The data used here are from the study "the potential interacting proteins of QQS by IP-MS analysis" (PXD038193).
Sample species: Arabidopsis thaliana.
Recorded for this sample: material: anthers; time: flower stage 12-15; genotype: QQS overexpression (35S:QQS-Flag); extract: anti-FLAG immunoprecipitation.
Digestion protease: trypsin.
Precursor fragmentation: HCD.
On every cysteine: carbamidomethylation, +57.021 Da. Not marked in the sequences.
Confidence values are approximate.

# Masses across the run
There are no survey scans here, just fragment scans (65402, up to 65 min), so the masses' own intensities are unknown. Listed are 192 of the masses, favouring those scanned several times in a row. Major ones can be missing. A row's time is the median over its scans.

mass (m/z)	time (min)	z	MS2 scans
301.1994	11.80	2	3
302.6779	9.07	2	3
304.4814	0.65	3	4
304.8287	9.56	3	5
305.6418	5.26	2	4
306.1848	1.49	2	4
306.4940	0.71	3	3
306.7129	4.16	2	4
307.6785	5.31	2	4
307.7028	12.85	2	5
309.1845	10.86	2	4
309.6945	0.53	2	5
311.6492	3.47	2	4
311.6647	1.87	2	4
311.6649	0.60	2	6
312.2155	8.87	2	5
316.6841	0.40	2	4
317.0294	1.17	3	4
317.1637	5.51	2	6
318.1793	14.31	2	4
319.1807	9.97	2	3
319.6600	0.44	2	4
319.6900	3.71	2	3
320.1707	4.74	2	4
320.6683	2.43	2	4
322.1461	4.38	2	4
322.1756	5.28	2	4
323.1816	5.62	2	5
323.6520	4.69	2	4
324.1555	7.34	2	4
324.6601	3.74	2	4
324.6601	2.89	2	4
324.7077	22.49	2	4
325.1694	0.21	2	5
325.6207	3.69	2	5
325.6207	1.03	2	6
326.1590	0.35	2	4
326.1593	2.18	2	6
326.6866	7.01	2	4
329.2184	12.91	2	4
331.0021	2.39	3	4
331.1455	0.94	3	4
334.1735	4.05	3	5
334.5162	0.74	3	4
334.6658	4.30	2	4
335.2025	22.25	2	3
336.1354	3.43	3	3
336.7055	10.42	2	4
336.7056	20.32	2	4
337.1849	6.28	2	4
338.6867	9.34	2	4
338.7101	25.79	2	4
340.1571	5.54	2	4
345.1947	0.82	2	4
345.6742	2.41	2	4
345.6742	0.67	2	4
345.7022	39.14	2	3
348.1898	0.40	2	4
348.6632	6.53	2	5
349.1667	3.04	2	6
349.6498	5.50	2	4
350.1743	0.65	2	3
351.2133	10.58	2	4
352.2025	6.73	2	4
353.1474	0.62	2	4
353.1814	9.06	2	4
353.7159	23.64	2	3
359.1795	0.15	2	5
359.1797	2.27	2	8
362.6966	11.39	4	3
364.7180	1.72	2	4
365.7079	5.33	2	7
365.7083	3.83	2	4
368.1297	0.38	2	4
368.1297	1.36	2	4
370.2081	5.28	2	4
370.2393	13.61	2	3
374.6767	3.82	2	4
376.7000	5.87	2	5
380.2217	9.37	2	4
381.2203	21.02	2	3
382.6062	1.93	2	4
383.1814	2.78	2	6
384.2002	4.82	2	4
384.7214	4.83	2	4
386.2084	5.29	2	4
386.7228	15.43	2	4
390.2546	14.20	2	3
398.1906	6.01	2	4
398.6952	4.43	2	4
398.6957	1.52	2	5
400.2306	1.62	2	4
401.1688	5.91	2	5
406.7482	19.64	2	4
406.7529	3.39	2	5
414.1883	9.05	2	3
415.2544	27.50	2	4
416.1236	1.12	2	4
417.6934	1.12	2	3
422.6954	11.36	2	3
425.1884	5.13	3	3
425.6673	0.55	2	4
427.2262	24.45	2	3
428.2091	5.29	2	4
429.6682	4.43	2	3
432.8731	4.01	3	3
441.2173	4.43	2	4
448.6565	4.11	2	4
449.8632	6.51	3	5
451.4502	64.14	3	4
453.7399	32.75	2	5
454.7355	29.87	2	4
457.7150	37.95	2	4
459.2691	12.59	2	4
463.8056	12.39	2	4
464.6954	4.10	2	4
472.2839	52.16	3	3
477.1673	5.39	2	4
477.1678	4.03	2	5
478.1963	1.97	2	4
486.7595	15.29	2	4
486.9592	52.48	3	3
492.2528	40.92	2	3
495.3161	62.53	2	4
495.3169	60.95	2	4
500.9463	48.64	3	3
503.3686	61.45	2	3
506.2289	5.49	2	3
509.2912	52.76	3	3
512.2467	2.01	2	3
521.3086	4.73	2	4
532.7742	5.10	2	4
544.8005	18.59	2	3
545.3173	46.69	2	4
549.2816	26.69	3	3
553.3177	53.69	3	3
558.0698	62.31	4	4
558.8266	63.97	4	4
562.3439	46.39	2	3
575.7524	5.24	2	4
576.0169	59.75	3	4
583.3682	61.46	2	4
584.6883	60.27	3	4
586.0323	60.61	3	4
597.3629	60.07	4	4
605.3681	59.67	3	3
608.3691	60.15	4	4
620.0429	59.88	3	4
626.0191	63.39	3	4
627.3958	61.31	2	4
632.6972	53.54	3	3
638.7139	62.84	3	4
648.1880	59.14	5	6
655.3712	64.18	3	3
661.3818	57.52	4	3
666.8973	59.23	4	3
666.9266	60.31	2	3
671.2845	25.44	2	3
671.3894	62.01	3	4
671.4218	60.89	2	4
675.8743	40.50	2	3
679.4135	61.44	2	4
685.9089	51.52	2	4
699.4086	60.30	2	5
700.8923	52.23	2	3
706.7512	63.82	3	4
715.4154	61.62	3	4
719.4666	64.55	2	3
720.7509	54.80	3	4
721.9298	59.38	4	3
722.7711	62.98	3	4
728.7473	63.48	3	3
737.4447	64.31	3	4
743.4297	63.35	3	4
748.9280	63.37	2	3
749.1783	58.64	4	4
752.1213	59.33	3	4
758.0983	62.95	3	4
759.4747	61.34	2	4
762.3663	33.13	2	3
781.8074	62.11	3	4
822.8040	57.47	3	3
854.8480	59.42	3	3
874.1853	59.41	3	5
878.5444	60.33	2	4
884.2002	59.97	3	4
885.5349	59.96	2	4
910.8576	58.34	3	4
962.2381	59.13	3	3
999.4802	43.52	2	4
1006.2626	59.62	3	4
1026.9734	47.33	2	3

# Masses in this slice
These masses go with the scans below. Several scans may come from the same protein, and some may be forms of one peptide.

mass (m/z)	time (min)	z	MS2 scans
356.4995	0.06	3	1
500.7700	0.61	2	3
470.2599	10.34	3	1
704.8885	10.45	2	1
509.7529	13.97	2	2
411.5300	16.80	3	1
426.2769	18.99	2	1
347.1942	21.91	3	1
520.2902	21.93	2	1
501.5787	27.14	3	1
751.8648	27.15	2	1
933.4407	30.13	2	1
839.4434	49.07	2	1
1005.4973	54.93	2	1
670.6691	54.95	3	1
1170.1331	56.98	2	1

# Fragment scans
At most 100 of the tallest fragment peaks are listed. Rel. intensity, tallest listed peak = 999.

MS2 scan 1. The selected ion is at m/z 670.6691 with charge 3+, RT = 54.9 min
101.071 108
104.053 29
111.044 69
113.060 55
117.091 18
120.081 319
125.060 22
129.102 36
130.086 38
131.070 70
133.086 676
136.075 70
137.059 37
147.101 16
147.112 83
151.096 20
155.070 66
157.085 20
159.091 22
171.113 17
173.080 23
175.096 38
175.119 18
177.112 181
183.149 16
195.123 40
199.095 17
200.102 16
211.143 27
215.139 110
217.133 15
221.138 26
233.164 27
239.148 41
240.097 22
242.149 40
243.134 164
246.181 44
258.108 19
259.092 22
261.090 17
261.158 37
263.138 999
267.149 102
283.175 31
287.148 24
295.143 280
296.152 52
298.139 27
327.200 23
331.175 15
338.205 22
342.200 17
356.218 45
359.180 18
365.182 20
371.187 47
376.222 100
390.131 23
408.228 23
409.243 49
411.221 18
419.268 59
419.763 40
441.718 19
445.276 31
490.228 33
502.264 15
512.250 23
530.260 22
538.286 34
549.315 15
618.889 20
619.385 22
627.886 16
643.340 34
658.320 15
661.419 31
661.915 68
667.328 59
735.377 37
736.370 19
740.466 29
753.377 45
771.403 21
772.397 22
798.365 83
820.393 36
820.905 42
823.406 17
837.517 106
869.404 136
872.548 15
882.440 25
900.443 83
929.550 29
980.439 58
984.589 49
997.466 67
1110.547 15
Peak annotations: 147.11 y1, 246.18 y2, 409.24 y3, 538.29 y4, 667.33 y5, 798.37 y6, 869.40 y7, 997.47 y8, 1110.55 y9, 243.13 b2, 371.19 b3, 753.38 b7, 900.44 b8, 129.10 y1-H2O, 130.09 y1-NH3, 980.44 y8-NH3, 490.23 y8-H2O++, 882.44 b8-H2O, 215.14 a2, 390.13 internal MEE, 530.26 internal PPTSF, 643.34 internal PPTSFL, 101.07 imm(Q), 104.05 imm(M), 120.08 imm(F), 136.08 imm(Y)
Candidate: IEQPPTSFLQAMEEYVK
Probability correct: 0.99
Other contenders: nothing close
From: Putative clathrin assembly protein At5g35200 (At5g35200, Q9LHS0)

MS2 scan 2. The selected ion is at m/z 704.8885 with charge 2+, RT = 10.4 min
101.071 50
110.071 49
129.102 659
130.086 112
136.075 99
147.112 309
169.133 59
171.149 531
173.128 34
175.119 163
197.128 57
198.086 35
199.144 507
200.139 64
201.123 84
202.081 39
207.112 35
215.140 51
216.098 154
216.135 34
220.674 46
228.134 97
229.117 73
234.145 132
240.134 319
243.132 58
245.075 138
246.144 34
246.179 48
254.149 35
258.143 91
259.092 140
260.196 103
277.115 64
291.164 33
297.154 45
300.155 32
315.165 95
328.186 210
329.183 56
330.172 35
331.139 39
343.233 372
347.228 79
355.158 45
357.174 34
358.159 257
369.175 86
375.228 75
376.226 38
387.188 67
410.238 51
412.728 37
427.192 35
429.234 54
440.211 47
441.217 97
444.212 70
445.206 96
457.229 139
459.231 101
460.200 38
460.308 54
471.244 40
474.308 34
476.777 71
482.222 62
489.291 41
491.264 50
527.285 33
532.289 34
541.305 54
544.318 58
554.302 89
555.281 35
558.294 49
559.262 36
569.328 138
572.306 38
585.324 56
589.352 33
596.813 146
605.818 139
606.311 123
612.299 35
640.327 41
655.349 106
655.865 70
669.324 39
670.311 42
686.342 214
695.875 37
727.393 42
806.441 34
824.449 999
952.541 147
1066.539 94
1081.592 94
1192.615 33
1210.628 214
Peak annotations: 147.11 y1, 246.18 y2, 343.23 y3, 569.33 y5, 727.39 y7, 824.45 y8, 412.73 y8++, 952.54 y9, 476.78 y9++, 1081.59 y10, 1210.63 y11, 605.82 y11++, 655.35 y12++, 199.14 b2, 328.19 b3, 457.23 b4, 585.32 b5, 1066.54 b10, 129.10 y1-H2O, 130.09 y1-NH3, 806.44 y8-H2O, 532.29 y10-H2O++, 1192.62 y11-H2O, 596.81 y11-H2O++, 171.15 a2, 429.23 a4, 695.88 parent-H2O++, 169.13 internal PV-CO, 197.13 internal PV, 201.12 internal VE-CO, 229.12 internal VE, 240.13 internal EK-H2O, 258.14 internal EK, 259.09 internal EE, 358.16 internal VEE, 369.18 internal EEK-H2O, 387.19 internal EEK, 482.22 internal PASPE
Candidate: VVEEKPASPEPVK
Probability correct: 0.99
Other contenders: nothing close
From: Putative clathrin assembly protein At5g35200 (At5g35200, Q9LHS0)

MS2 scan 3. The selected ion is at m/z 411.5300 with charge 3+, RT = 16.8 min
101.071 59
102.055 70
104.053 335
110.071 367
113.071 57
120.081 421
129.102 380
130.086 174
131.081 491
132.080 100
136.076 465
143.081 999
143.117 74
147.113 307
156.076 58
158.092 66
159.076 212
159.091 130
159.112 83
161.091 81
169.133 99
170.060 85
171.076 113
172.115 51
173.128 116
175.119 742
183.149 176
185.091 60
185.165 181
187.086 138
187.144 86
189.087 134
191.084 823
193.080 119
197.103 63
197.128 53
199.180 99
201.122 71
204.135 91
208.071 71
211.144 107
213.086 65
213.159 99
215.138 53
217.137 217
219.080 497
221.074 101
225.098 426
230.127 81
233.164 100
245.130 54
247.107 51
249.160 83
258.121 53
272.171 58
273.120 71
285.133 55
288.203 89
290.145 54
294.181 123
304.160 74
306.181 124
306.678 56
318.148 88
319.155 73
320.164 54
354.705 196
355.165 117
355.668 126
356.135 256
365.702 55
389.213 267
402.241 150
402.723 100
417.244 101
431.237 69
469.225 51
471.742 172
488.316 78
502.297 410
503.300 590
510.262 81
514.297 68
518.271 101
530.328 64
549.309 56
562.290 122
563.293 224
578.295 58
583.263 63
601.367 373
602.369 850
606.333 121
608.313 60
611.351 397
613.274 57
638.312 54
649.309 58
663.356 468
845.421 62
Peak annotations: 147.11 y1, 294.18 y2, 431.24 y3, 518.27 y4, 649.31 y5, 225.10 b2, 356.14 b3, 469.23 b4, 583.26 b5, 129.10 y1-H2O, 130.09 y1-NH3, 197.10 a2, 104.05 imm(M), 110.07 imm(H), 120.08 imm(F)
Candidate: SHMLNMSHFK via the M+1 peak
Probability correct: 0.98
Other contenders: nothing close
From: Putative clathrin assembly protein At5g35200 (At5g35200, Q9LHS0)

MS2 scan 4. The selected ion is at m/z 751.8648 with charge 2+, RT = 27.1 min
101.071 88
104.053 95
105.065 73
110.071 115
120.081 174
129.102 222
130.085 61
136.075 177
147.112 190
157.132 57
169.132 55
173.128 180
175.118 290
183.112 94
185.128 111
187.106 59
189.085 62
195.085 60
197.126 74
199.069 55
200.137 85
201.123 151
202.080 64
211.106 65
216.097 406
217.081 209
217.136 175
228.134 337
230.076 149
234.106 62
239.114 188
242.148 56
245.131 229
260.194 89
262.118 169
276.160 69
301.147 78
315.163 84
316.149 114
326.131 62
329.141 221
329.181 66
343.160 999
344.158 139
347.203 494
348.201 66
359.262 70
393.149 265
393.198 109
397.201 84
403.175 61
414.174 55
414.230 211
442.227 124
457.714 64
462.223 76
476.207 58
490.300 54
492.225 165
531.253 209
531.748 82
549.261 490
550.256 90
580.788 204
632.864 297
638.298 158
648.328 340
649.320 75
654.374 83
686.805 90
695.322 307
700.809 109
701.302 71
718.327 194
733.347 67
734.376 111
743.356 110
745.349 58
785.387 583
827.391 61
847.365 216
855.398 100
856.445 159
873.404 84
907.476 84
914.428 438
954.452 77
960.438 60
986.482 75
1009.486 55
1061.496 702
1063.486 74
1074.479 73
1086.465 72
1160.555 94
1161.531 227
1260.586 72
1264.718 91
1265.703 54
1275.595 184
Peak annotations: 175.12 y1, 347.20 y3, 462.22 y4, 549.26 y5, 648.33 y6, 785.39 y7, 393.20 y7++, 914.43 y8, 457.71 y8++, 1061.50 y9, 531.25 y9++, 1160.56 y10, 580.79 y10++, 1275.60 y11, 638.30 y11++, 695.32 y12++, 228.13 b2, 343.16 b3, 442.23 b4, 855.40 b7, 686.81 y12-NH3++, 211.11 b2-NH3, 326.13 b3-NH3, 200.14 a2, 315.16 a3, 414.23 a4, 743.36 parent-NH3++, 187.11 internal VS, 202.08 internal ND-CO, 230.08 internal ND, 414.17 internal FEH, 110.07 imm(H), 120.08 imm(F)
Candidate: INDVFEHVSDATR
Probability correct: 0.99
Other contenders: nothing close
From: Mitogen-activated protein kinase 8 (MPK8, Q9LM33) (or a close relative)

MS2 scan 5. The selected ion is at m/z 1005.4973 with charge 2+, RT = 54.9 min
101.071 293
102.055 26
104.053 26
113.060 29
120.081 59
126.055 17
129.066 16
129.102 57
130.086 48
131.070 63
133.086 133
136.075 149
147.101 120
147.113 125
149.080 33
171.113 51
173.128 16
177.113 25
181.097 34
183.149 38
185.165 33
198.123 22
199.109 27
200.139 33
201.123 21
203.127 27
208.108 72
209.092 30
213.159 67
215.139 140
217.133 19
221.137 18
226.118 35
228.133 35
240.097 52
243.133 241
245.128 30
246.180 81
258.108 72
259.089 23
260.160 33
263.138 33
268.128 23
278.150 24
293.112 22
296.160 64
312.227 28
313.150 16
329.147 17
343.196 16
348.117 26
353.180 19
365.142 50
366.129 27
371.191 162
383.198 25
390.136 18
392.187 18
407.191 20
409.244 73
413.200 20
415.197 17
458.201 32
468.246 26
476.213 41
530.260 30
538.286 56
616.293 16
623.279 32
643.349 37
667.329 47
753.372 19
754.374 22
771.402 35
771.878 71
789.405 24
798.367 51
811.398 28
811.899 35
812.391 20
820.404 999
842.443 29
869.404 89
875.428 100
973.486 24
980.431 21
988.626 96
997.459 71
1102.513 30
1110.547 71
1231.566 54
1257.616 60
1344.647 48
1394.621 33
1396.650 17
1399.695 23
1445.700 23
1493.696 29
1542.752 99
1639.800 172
The same neutral mass as scan 1, in a different charge state and at about the same time. The peaks in common include that scan's y2, y3, y4, y5, y6, y7, y8 and y9.
Peak annotations: 147.11 y1, 246.18 y2, 409.24 y3, 538.29 y4, 667.33 y5, 798.37 y6, 869.40 y7, 997.46 y8, 1110.55 y9, 1257.62 y10, 1344.65 y11, 1445.70 y12, 1542.75 y13, 771.88 y13++, 1639.80 y14, 820.40 y14++, 243.13 b2, 371.19 b3, 468.25 b4, 753.37 b7, 129.10 y1-H2O, 130.09 y1-NH3, 980.43 y8-NH3, 811.40 y14-H2O++, 875.43 y15-H2O++, 353.18 b3-H2O, 215.14 a2, 343.20 a3, 171.11 internal PT-CO, 181.10 internal PT-H2O, 198.12 internal QP-CO, 199.11 internal PT, 226.12 internal QP, 240.10 internal EQ-H2O, 258.11 internal EQ, 259.09 internal EE, 263.14 internal YV, 278.15 internal PPT-H2O, 293.11 internal EY, 296.16 internal PPT, 530.26 internal PPTSF, 101.07 imm(Q), 102.06 imm(E), 104.05 imm(M), 120.08 imm(F), 136.08 imm(Y), 811.90 y14-H2O++ iso1
Candidate: IEQPPTSFLQAMEEYVK
Probability correct: 0.99
Other contenders: nothing close
From: Putative clathrin assembly protein At5g35200 (At5g35200, Q9LHS0)

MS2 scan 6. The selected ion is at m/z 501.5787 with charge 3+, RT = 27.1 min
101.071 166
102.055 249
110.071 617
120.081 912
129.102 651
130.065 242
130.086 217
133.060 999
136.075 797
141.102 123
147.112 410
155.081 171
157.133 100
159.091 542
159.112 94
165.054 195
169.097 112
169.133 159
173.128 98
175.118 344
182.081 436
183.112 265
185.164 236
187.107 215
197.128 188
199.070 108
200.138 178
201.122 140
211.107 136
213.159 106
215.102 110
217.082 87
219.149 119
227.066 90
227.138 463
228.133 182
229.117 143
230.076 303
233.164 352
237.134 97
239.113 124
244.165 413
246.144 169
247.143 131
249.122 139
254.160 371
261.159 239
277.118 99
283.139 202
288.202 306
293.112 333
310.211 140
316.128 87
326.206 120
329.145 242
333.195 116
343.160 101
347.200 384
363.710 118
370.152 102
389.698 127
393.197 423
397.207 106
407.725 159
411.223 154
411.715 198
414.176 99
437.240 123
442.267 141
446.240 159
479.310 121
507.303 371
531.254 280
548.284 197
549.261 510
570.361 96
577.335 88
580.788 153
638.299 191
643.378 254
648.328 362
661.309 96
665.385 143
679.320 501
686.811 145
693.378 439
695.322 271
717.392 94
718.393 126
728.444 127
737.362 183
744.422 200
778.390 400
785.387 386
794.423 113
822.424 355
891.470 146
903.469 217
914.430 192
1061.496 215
The same neutral mass as scan 4, in a different charge state and at about the same time. Shared peaks include scan 4's y7, y7++, y8, y9, y9++, y10++, y11++ and y12++.
Peak annotations: 175.12 y1, 347.20 y3, 549.26 y5, 648.33 y6, 785.39 y7, 393.20 y7++, 914.43 y8, 1061.50 y9, 531.25 y9++, 580.79 y10++, 638.30 y11++, 695.32 y12++, 228.13 b2, 343.16 b3, 686.81 y12-NH3++, 211.11 b2-NH3, 200.14 a2, 329.15 internal NDV, 414.18 internal FEH, 102.06 imm(E), 110.07 imm(H), 120.08 imm(F)
Candidate: INDVFEHVSDATR
Probability correct: 0.99
Other contenders: nothing close
From: Mitogen-activated protein kinase 8 (MPK8, Q9LM33) (or a close relative)

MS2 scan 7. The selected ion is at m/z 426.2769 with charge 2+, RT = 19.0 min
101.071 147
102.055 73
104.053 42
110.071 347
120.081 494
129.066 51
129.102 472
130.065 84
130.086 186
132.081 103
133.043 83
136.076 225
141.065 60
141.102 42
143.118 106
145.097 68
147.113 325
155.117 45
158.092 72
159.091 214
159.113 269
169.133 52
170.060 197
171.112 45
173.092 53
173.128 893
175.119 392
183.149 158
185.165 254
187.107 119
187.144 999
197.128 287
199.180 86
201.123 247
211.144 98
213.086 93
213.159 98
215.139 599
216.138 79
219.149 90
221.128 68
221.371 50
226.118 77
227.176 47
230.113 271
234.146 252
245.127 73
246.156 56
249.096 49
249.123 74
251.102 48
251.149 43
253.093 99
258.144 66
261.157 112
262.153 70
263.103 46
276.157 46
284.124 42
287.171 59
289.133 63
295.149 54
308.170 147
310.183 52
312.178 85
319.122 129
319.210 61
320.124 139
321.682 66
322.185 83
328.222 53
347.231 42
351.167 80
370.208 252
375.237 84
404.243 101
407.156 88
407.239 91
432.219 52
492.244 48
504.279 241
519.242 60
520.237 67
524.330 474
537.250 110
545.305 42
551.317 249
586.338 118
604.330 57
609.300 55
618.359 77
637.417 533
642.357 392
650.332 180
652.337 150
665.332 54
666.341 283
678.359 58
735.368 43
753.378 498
Peak annotations: 175.12 y1, 312.18 y2, 524.33 y4, 637.42 y5, 319.21 y5++, 215.14 b2, 328.22 b3, 158.09 y1-NH3, 295.15 y2-NH3, 197.13 b2-H2O, 187.14 a2, 110.07 imm(H)
Candidate: TLIVIHR
Probability correct: 0.60
Other contenders: nothing close
From: Putative clathrin assembly protein At5g35200 (At5g35200, Q9LHS0) (or a close relative), if the peptide is right

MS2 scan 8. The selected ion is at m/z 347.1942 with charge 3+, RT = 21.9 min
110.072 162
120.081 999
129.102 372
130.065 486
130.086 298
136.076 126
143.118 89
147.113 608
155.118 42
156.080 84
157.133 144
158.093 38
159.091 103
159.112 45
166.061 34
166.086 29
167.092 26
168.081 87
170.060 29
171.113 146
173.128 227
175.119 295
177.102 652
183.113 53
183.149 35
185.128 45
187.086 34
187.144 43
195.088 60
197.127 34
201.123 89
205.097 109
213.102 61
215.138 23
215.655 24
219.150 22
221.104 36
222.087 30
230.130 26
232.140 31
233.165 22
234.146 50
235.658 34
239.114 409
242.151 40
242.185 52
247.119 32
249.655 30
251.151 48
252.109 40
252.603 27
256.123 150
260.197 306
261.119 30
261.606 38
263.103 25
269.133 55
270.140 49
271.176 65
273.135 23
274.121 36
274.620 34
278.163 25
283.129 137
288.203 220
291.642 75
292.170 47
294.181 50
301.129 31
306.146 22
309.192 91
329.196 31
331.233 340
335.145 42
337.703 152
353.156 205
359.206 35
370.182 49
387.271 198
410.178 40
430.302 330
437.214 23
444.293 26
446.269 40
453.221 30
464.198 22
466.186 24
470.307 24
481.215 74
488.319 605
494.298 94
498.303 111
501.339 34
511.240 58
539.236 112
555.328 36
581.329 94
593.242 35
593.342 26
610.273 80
Peak annotations: 147.11 y1, 260.20 y2, 331.23 y3, 430.30 y4, 215.66 y4++, 501.34 y5, 239.11 b2, 353.16 b3, 539.24 b4, 610.27 b5, 129.10 y1-H2O, 130.09 y1-NH3, 242.19 y2-H2O, 221.10 b2-H2O, 335.15 b3-H2O, 261.12 b4-H2O++, 261.61 b4-NH3++, 593.24 b5-NH3, 511.24 a4, 242.15 internal AVA, 110.07 imm(H), 159.09 imm(W)
Candidate: THNWAVALK
Probability correct: 0.99
Other contenders: nothing close
From: Putative clathrin assembly protein At5g35200 (At5g35200, Q9LHS0)

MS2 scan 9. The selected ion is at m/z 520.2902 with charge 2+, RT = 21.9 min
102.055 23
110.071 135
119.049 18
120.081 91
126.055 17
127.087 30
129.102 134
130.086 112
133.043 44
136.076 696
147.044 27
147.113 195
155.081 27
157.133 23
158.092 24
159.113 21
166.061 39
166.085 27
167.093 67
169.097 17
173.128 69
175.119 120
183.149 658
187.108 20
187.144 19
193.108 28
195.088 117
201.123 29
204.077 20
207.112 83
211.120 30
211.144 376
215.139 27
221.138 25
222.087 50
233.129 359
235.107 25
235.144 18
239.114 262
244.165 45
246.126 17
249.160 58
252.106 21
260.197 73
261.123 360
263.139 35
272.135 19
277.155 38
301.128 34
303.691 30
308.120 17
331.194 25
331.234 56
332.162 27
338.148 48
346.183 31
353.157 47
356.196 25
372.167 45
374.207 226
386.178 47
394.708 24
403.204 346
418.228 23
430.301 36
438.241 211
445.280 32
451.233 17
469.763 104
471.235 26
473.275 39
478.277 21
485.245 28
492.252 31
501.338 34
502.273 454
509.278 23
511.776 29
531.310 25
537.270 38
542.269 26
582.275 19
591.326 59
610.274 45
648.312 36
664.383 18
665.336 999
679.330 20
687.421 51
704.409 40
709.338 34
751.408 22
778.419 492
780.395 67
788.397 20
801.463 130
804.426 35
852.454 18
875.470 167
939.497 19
Same neutral mass as scan 8, at another charge and at about the same time. Recurring here: scan 8's b2, b3, b5, y1, y2, y3, y4 and y5.
Peak annotations: 147.11 y1, 260.20 y2, 331.23 y3, 430.30 y4, 501.34 y5, 687.42 y6, 801.46 y7, 469.76 y8++, 239.11 b2, 353.16 b3, 610.27 b5, 709.34 b6, 129.10 y1-H2O, 130.09 y1-NH3, 211.12 a2, 582.28 a5, 511.78 parent-NH3++, 110.07 imm(H)
Candidate: THNWAVALK
Probability correct: 0.90
Other contenders: nothing close
From: Putative clathrin assembly protein At5g35200 (At5g35200, Q9LHS0)

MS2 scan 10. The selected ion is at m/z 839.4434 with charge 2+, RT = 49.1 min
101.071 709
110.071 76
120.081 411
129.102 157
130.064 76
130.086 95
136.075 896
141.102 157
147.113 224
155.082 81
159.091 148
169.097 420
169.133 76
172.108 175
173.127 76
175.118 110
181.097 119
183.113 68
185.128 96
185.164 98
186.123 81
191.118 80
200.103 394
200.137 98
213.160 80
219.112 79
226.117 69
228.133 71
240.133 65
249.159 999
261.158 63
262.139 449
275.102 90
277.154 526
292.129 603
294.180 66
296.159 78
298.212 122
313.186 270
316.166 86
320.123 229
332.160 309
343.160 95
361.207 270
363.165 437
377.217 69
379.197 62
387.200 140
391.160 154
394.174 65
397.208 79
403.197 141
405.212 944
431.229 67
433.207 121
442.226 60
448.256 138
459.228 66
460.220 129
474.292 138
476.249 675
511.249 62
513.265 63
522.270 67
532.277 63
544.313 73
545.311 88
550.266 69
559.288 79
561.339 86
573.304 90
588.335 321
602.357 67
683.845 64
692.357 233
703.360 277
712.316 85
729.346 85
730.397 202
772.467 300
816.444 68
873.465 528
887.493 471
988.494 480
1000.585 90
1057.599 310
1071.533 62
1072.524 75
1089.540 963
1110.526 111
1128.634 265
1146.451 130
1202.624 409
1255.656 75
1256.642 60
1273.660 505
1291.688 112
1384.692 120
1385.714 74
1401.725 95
Peak annotations: 147.11 y1, 262.14 y2, 361.21 y3, 474.29 y4, 588.34 y5, 703.36 y6, 816.44 y7, 873.47 y8, 988.49 y9, 1089.54 y10, 1202.62 y11, 1273.66 y12, 1401.73 y13, 277.15 b2, 405.21 b3, 476.25 b4, 129.10 y1-H2O, 130.09 y1-NH3, 1071.53 y10-H2O, 1255.66 y12-H2O, 1256.64 y12-NH3, 1384.69 y13-NH3, 692.36 y13-H2O++, 387.20 b3-H2O, 459.23 b4-NH3, 1072.52 b10-H2O, 249.16 a2, 377.22 a3, 448.26 a4, 172.11 internal QA-CO, 185.13 internal AL, 185.16 internal LV-CO, 200.10 internal QA, 200.14 internal NL-CO, 213.16 internal LV, 228.13 internal NL, 292.13 internal YQ, 313.19 internal QAL, 343.16 internal IDN, 363.17 internal YQA, 442.23 internal DNLV, 101.07 imm(Q), 136.08 imm(Y)
Candidate: IYQALTDGIDNLVDK
Probability correct: 0.99
Other contenders: nothing close
From: Putative clathrin assembly protein At5g35200 (At5g35200, Q9LHS0)

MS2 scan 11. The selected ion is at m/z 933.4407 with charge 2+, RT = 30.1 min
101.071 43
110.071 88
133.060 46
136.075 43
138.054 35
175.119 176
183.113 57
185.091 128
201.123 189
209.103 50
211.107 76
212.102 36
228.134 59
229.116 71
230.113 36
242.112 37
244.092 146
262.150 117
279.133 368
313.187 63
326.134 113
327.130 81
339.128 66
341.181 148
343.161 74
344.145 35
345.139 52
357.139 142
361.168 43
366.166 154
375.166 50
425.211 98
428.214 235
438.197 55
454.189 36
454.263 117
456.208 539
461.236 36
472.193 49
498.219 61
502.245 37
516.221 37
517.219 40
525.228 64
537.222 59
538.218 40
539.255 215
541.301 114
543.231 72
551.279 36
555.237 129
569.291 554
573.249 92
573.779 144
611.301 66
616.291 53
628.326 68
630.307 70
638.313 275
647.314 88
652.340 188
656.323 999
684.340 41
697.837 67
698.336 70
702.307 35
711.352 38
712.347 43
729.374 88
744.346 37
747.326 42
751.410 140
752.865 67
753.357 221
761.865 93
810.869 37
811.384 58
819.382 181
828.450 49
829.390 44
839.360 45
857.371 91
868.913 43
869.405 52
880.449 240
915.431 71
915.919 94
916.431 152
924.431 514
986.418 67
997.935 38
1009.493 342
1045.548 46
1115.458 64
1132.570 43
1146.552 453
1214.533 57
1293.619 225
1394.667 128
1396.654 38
Peak annotations: 175.12 y1, 262.15 y2, 425.21 y3, 539.26 y4, 652.34 y5, 751.41 y6, 880.45 y7, 1009.49 y8, 1146.55 y9, 573.78 y9++, 1293.62 y10, 647.31 y10++, 1394.67 y11, 697.84 y11++, 761.87 y12++, 819.38 y13++, 868.91 y14++, 229.12 b2, 344.15 b3, 573.25 b5, 857.37 b7, 986.42 b8, 1115.46 b9, 1214.53 b10, 638.31 y10-H2O++, 752.87 y12-H2O++, 753.36 y12-NH3++, 810.87 y13-NH3++, 211.11 b2-H2O, 326.13 b3-H2O, 454.19 b4-H2O, 555.24 b5-H2O, 702.31 b6-H2O, 839.36 b7-H2O, 201.12 a2, 924.43 parent-H2O++, 212.10 internal QT-H2O, 228.13 internal IN, 230.11 internal QT, 244.09 internal DQ, 327.13 internal DQT-H2O, 343.16 internal VDQ, 345.14 internal DQT, 101.07 imm(Q), 110.07 imm(H), 136.08 imm(Y), 698.34 y11++ iso1
Candidate: EVDQTFHEEVINYSR
Probability correct: 0.99
Other contenders: nothing close
From: Putative clathrin assembly protein At5g35200 (At5g35200, Q9LHS0)

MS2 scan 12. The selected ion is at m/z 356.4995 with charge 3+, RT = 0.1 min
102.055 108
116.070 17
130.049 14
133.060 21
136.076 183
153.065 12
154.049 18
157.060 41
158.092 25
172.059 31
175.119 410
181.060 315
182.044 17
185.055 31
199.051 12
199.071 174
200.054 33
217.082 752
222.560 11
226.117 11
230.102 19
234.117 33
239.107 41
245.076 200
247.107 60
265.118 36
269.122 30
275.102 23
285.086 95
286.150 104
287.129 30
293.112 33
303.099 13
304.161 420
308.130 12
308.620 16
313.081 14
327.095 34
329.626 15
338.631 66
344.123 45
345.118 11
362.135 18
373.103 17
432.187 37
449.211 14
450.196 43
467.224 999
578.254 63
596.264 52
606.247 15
Peak annotations: none made
Candidate: not identified

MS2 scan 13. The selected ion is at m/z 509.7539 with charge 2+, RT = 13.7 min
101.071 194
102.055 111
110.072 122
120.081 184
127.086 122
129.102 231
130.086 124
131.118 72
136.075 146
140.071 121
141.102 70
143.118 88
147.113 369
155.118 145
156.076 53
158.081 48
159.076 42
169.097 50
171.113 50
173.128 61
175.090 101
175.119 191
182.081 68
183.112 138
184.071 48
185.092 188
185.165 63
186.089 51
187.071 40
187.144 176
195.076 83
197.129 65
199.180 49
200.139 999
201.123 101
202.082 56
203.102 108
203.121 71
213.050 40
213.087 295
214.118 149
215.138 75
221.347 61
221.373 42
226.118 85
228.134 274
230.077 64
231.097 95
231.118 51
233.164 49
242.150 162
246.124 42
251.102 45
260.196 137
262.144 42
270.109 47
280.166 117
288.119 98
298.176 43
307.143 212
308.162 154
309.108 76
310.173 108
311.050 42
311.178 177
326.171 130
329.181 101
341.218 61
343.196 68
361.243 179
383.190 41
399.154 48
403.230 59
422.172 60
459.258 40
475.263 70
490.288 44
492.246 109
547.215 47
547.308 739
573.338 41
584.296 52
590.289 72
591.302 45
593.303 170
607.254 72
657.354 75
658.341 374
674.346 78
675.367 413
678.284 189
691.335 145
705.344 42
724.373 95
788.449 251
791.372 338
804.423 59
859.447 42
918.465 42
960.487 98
Peak annotations: 147.11 y1, 307.14 y2, 422.17 y3, 607.25 y5, 678.28 y6, 791.37 y7, 228.13 b2, 341.22 b3, 129.10 y1-H2O, 130.09 y1-NH3, 200.14 a2
Candidate: NILANADCK
Probability correct: 0.99
Other contenders: nothing close
From: Mitogen-activated protein kinase 8 (MPK8, Q9LM33) (or a close relative)

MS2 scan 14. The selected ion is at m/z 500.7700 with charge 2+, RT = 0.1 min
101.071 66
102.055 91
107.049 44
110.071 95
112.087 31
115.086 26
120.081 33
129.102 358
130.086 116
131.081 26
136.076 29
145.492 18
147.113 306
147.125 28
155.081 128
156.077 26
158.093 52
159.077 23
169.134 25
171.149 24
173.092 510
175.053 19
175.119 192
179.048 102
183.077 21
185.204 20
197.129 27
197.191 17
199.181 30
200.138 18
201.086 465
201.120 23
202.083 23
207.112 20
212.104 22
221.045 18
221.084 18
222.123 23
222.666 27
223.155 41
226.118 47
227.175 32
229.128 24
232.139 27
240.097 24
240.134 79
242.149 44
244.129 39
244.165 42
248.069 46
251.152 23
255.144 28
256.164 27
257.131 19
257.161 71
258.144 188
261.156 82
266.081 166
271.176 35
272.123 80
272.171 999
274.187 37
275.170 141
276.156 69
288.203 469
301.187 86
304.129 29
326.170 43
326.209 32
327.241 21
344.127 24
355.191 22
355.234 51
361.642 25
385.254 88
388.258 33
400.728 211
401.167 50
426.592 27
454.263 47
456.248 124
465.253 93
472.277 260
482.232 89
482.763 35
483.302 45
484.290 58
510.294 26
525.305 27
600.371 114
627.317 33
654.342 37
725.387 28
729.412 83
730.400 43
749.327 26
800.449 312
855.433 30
Peak annotations: 147.11 y1, 276.16 y2, 472.28 y4, 600.37 y5, 729.41 y6, 800.45 y7, 400.73 y7++, 465.25 y8++, 201.09 b2, 272.12 b3, 401.17 b4, 725.39 b7, 129.10 y1-H2O, 130.09 y1-NH3, 258.14 y2-H2O, 454.26 y4-H2O, 456.25 y8-H2O++, 183.08 b2-H2O, 173.09 a2, 244.13 a3, 326.17 internal PVE, 102.06 imm(E)
Candidate: AEAEKPVEK
Probability correct: 0.99
Other contenders: nothing close
From: Putative clathrin assembly protein At5g35200 (At5g35200, Q9LHS0)

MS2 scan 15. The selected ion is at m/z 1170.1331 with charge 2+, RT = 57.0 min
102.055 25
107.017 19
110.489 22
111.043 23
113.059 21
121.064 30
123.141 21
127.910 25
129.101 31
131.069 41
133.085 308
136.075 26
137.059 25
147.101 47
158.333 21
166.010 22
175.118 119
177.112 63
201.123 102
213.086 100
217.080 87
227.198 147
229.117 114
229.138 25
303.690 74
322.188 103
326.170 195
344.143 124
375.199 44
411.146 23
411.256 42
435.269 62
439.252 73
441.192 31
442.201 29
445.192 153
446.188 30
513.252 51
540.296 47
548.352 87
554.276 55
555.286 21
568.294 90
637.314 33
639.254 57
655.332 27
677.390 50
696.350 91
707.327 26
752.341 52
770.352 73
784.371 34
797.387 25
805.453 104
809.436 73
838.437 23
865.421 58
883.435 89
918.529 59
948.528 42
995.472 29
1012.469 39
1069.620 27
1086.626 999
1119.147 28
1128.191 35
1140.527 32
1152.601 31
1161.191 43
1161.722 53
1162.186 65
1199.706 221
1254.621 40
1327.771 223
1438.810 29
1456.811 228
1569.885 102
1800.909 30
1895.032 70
Peak annotations: 175.12 y1, 322.19 y2, 435.27 y3, 548.35 y4, 677.39 y5, 805.45 y6, 918.53 y7, 1086.63 y9, 1199.71 y10, 1327.77 y11, 1456.81 y12, 1569.89 y13, 1895.03 y16, 229.12 b2, 344.14 b3, 445.19 b4, 770.35 b7, 883.44 b8, 1012.47 b9, 1140.53 b10, 1438.81 y12-H2O, 639.25 b6-H2O, 752.34 b7-H2O, 865.42 b8-H2O, 201.12 a2, 213.09 internal PD, 217.08 internal DT, 326.17 internal PDL, 439.25 internal PDLL, 568.29 internal PDLLE, 696.35 internal PDLLEQ, 102.06 imm(E)
Candidate: DLDTPDLLEQLPALQELLFR
Probability correct: 0.99
Other contenders: nothing close
From: Putative clathrin assembly protein At5g35200 (At5g35200, Q9LHS0)

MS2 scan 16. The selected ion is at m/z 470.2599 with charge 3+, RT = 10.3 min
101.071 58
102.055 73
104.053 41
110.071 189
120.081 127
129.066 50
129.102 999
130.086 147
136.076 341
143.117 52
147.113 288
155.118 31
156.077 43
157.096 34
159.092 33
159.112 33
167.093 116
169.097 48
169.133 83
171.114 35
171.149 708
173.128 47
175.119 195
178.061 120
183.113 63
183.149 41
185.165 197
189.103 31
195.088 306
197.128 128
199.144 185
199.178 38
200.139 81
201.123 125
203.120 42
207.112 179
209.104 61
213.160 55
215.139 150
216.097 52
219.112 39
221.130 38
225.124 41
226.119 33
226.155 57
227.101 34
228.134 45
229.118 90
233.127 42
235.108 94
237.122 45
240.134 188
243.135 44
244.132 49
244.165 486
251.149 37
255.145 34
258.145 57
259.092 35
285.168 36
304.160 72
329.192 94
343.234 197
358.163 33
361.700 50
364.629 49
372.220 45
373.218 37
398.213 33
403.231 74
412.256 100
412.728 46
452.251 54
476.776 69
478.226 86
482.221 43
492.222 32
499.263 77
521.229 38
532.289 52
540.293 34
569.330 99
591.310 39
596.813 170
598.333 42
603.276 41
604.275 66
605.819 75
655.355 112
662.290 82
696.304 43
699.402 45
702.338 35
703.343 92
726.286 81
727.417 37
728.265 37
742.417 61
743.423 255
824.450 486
Same neutral mass as scan 2, at another charge and at about the same time. Recurring here: scan 2's y1, y3, y5, y8, y8++, y9++, y11++ and y12++.
Peak annotations: 147.11 y1, 343.23 y3, 569.33 y5, 285.17 y5++, 824.45 y8, 412.73 y8++, 476.78 y9++, 605.82 y11++, 655.36 y12++, 199.14 b2, 129.10 y1-H2O, 130.09 y1-NH3, 532.29 y10-H2O++, 596.81 y11-H2O++, 171.15 a2, 358.16 internal VEE, 482.22 internal PASPE, 102.06 imm(E)
Candidate: VVEEKPASPEPVK
Probability correct: 0.95
Other contenders: nothing close
From: Putative clathrin assembly protein At5g35200 (At5g35200, Q9LHS0)

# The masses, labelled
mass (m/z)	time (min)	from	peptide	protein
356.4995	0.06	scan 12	not assigned	-
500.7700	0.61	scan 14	AEAEKPVEK	At5g35200
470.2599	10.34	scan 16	VVEEKPASPEPVK	At5g35200
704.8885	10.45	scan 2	VVEEKPASPEPVK	At5g35200
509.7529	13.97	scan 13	NILANADCK	MPK8 (or a close relative)
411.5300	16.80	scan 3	SHMLNMSHFK via the M+1 peak	At5g35200
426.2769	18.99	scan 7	TLIVIHR (uncertain)	At5g35200 (or a close relative), if the peptide is right
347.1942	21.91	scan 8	THNWAVALK	At5g35200
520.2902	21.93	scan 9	THNWAVALK	At5g35200
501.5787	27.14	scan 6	INDVFEHVSDATR	MPK8 (or a close relative)
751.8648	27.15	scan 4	INDVFEHVSDATR	MPK8 (or a close relative)
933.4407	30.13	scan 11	EVDQTFHEEVINYSR	At5g35200
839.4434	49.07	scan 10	IYQALTDGIDNLVDK	At5g35200
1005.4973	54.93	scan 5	IEQPPTSFLQAMEEYVK	At5g35200
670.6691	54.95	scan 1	IEQPPTSFLQAMEEYVK	At5g35200
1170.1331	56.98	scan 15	DLDTPDLLEQLPALQELLFR	At5g35200

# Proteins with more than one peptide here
- Scans 1, 2, 3, 5, 8, 9, 10, 11, 14, 15 and 16: 8 peptides of Putative clathrin assembly protein At5g35200 (At5g35200, Q9LHS0). These scans cover residues 86-94, 105-119, 122-131, 175-194, 224-238, 285-301 and 335-356 of its 544 residues. Scan 7 may belong here too.
- Scans 4, 6 and 13: 2 peptides of Mitogen-activated protein kinase 8 (MPK8, Q9LM33). These scans cover residues 135-147 and 235-243 of its 589 residues. Each could also come from a close relative.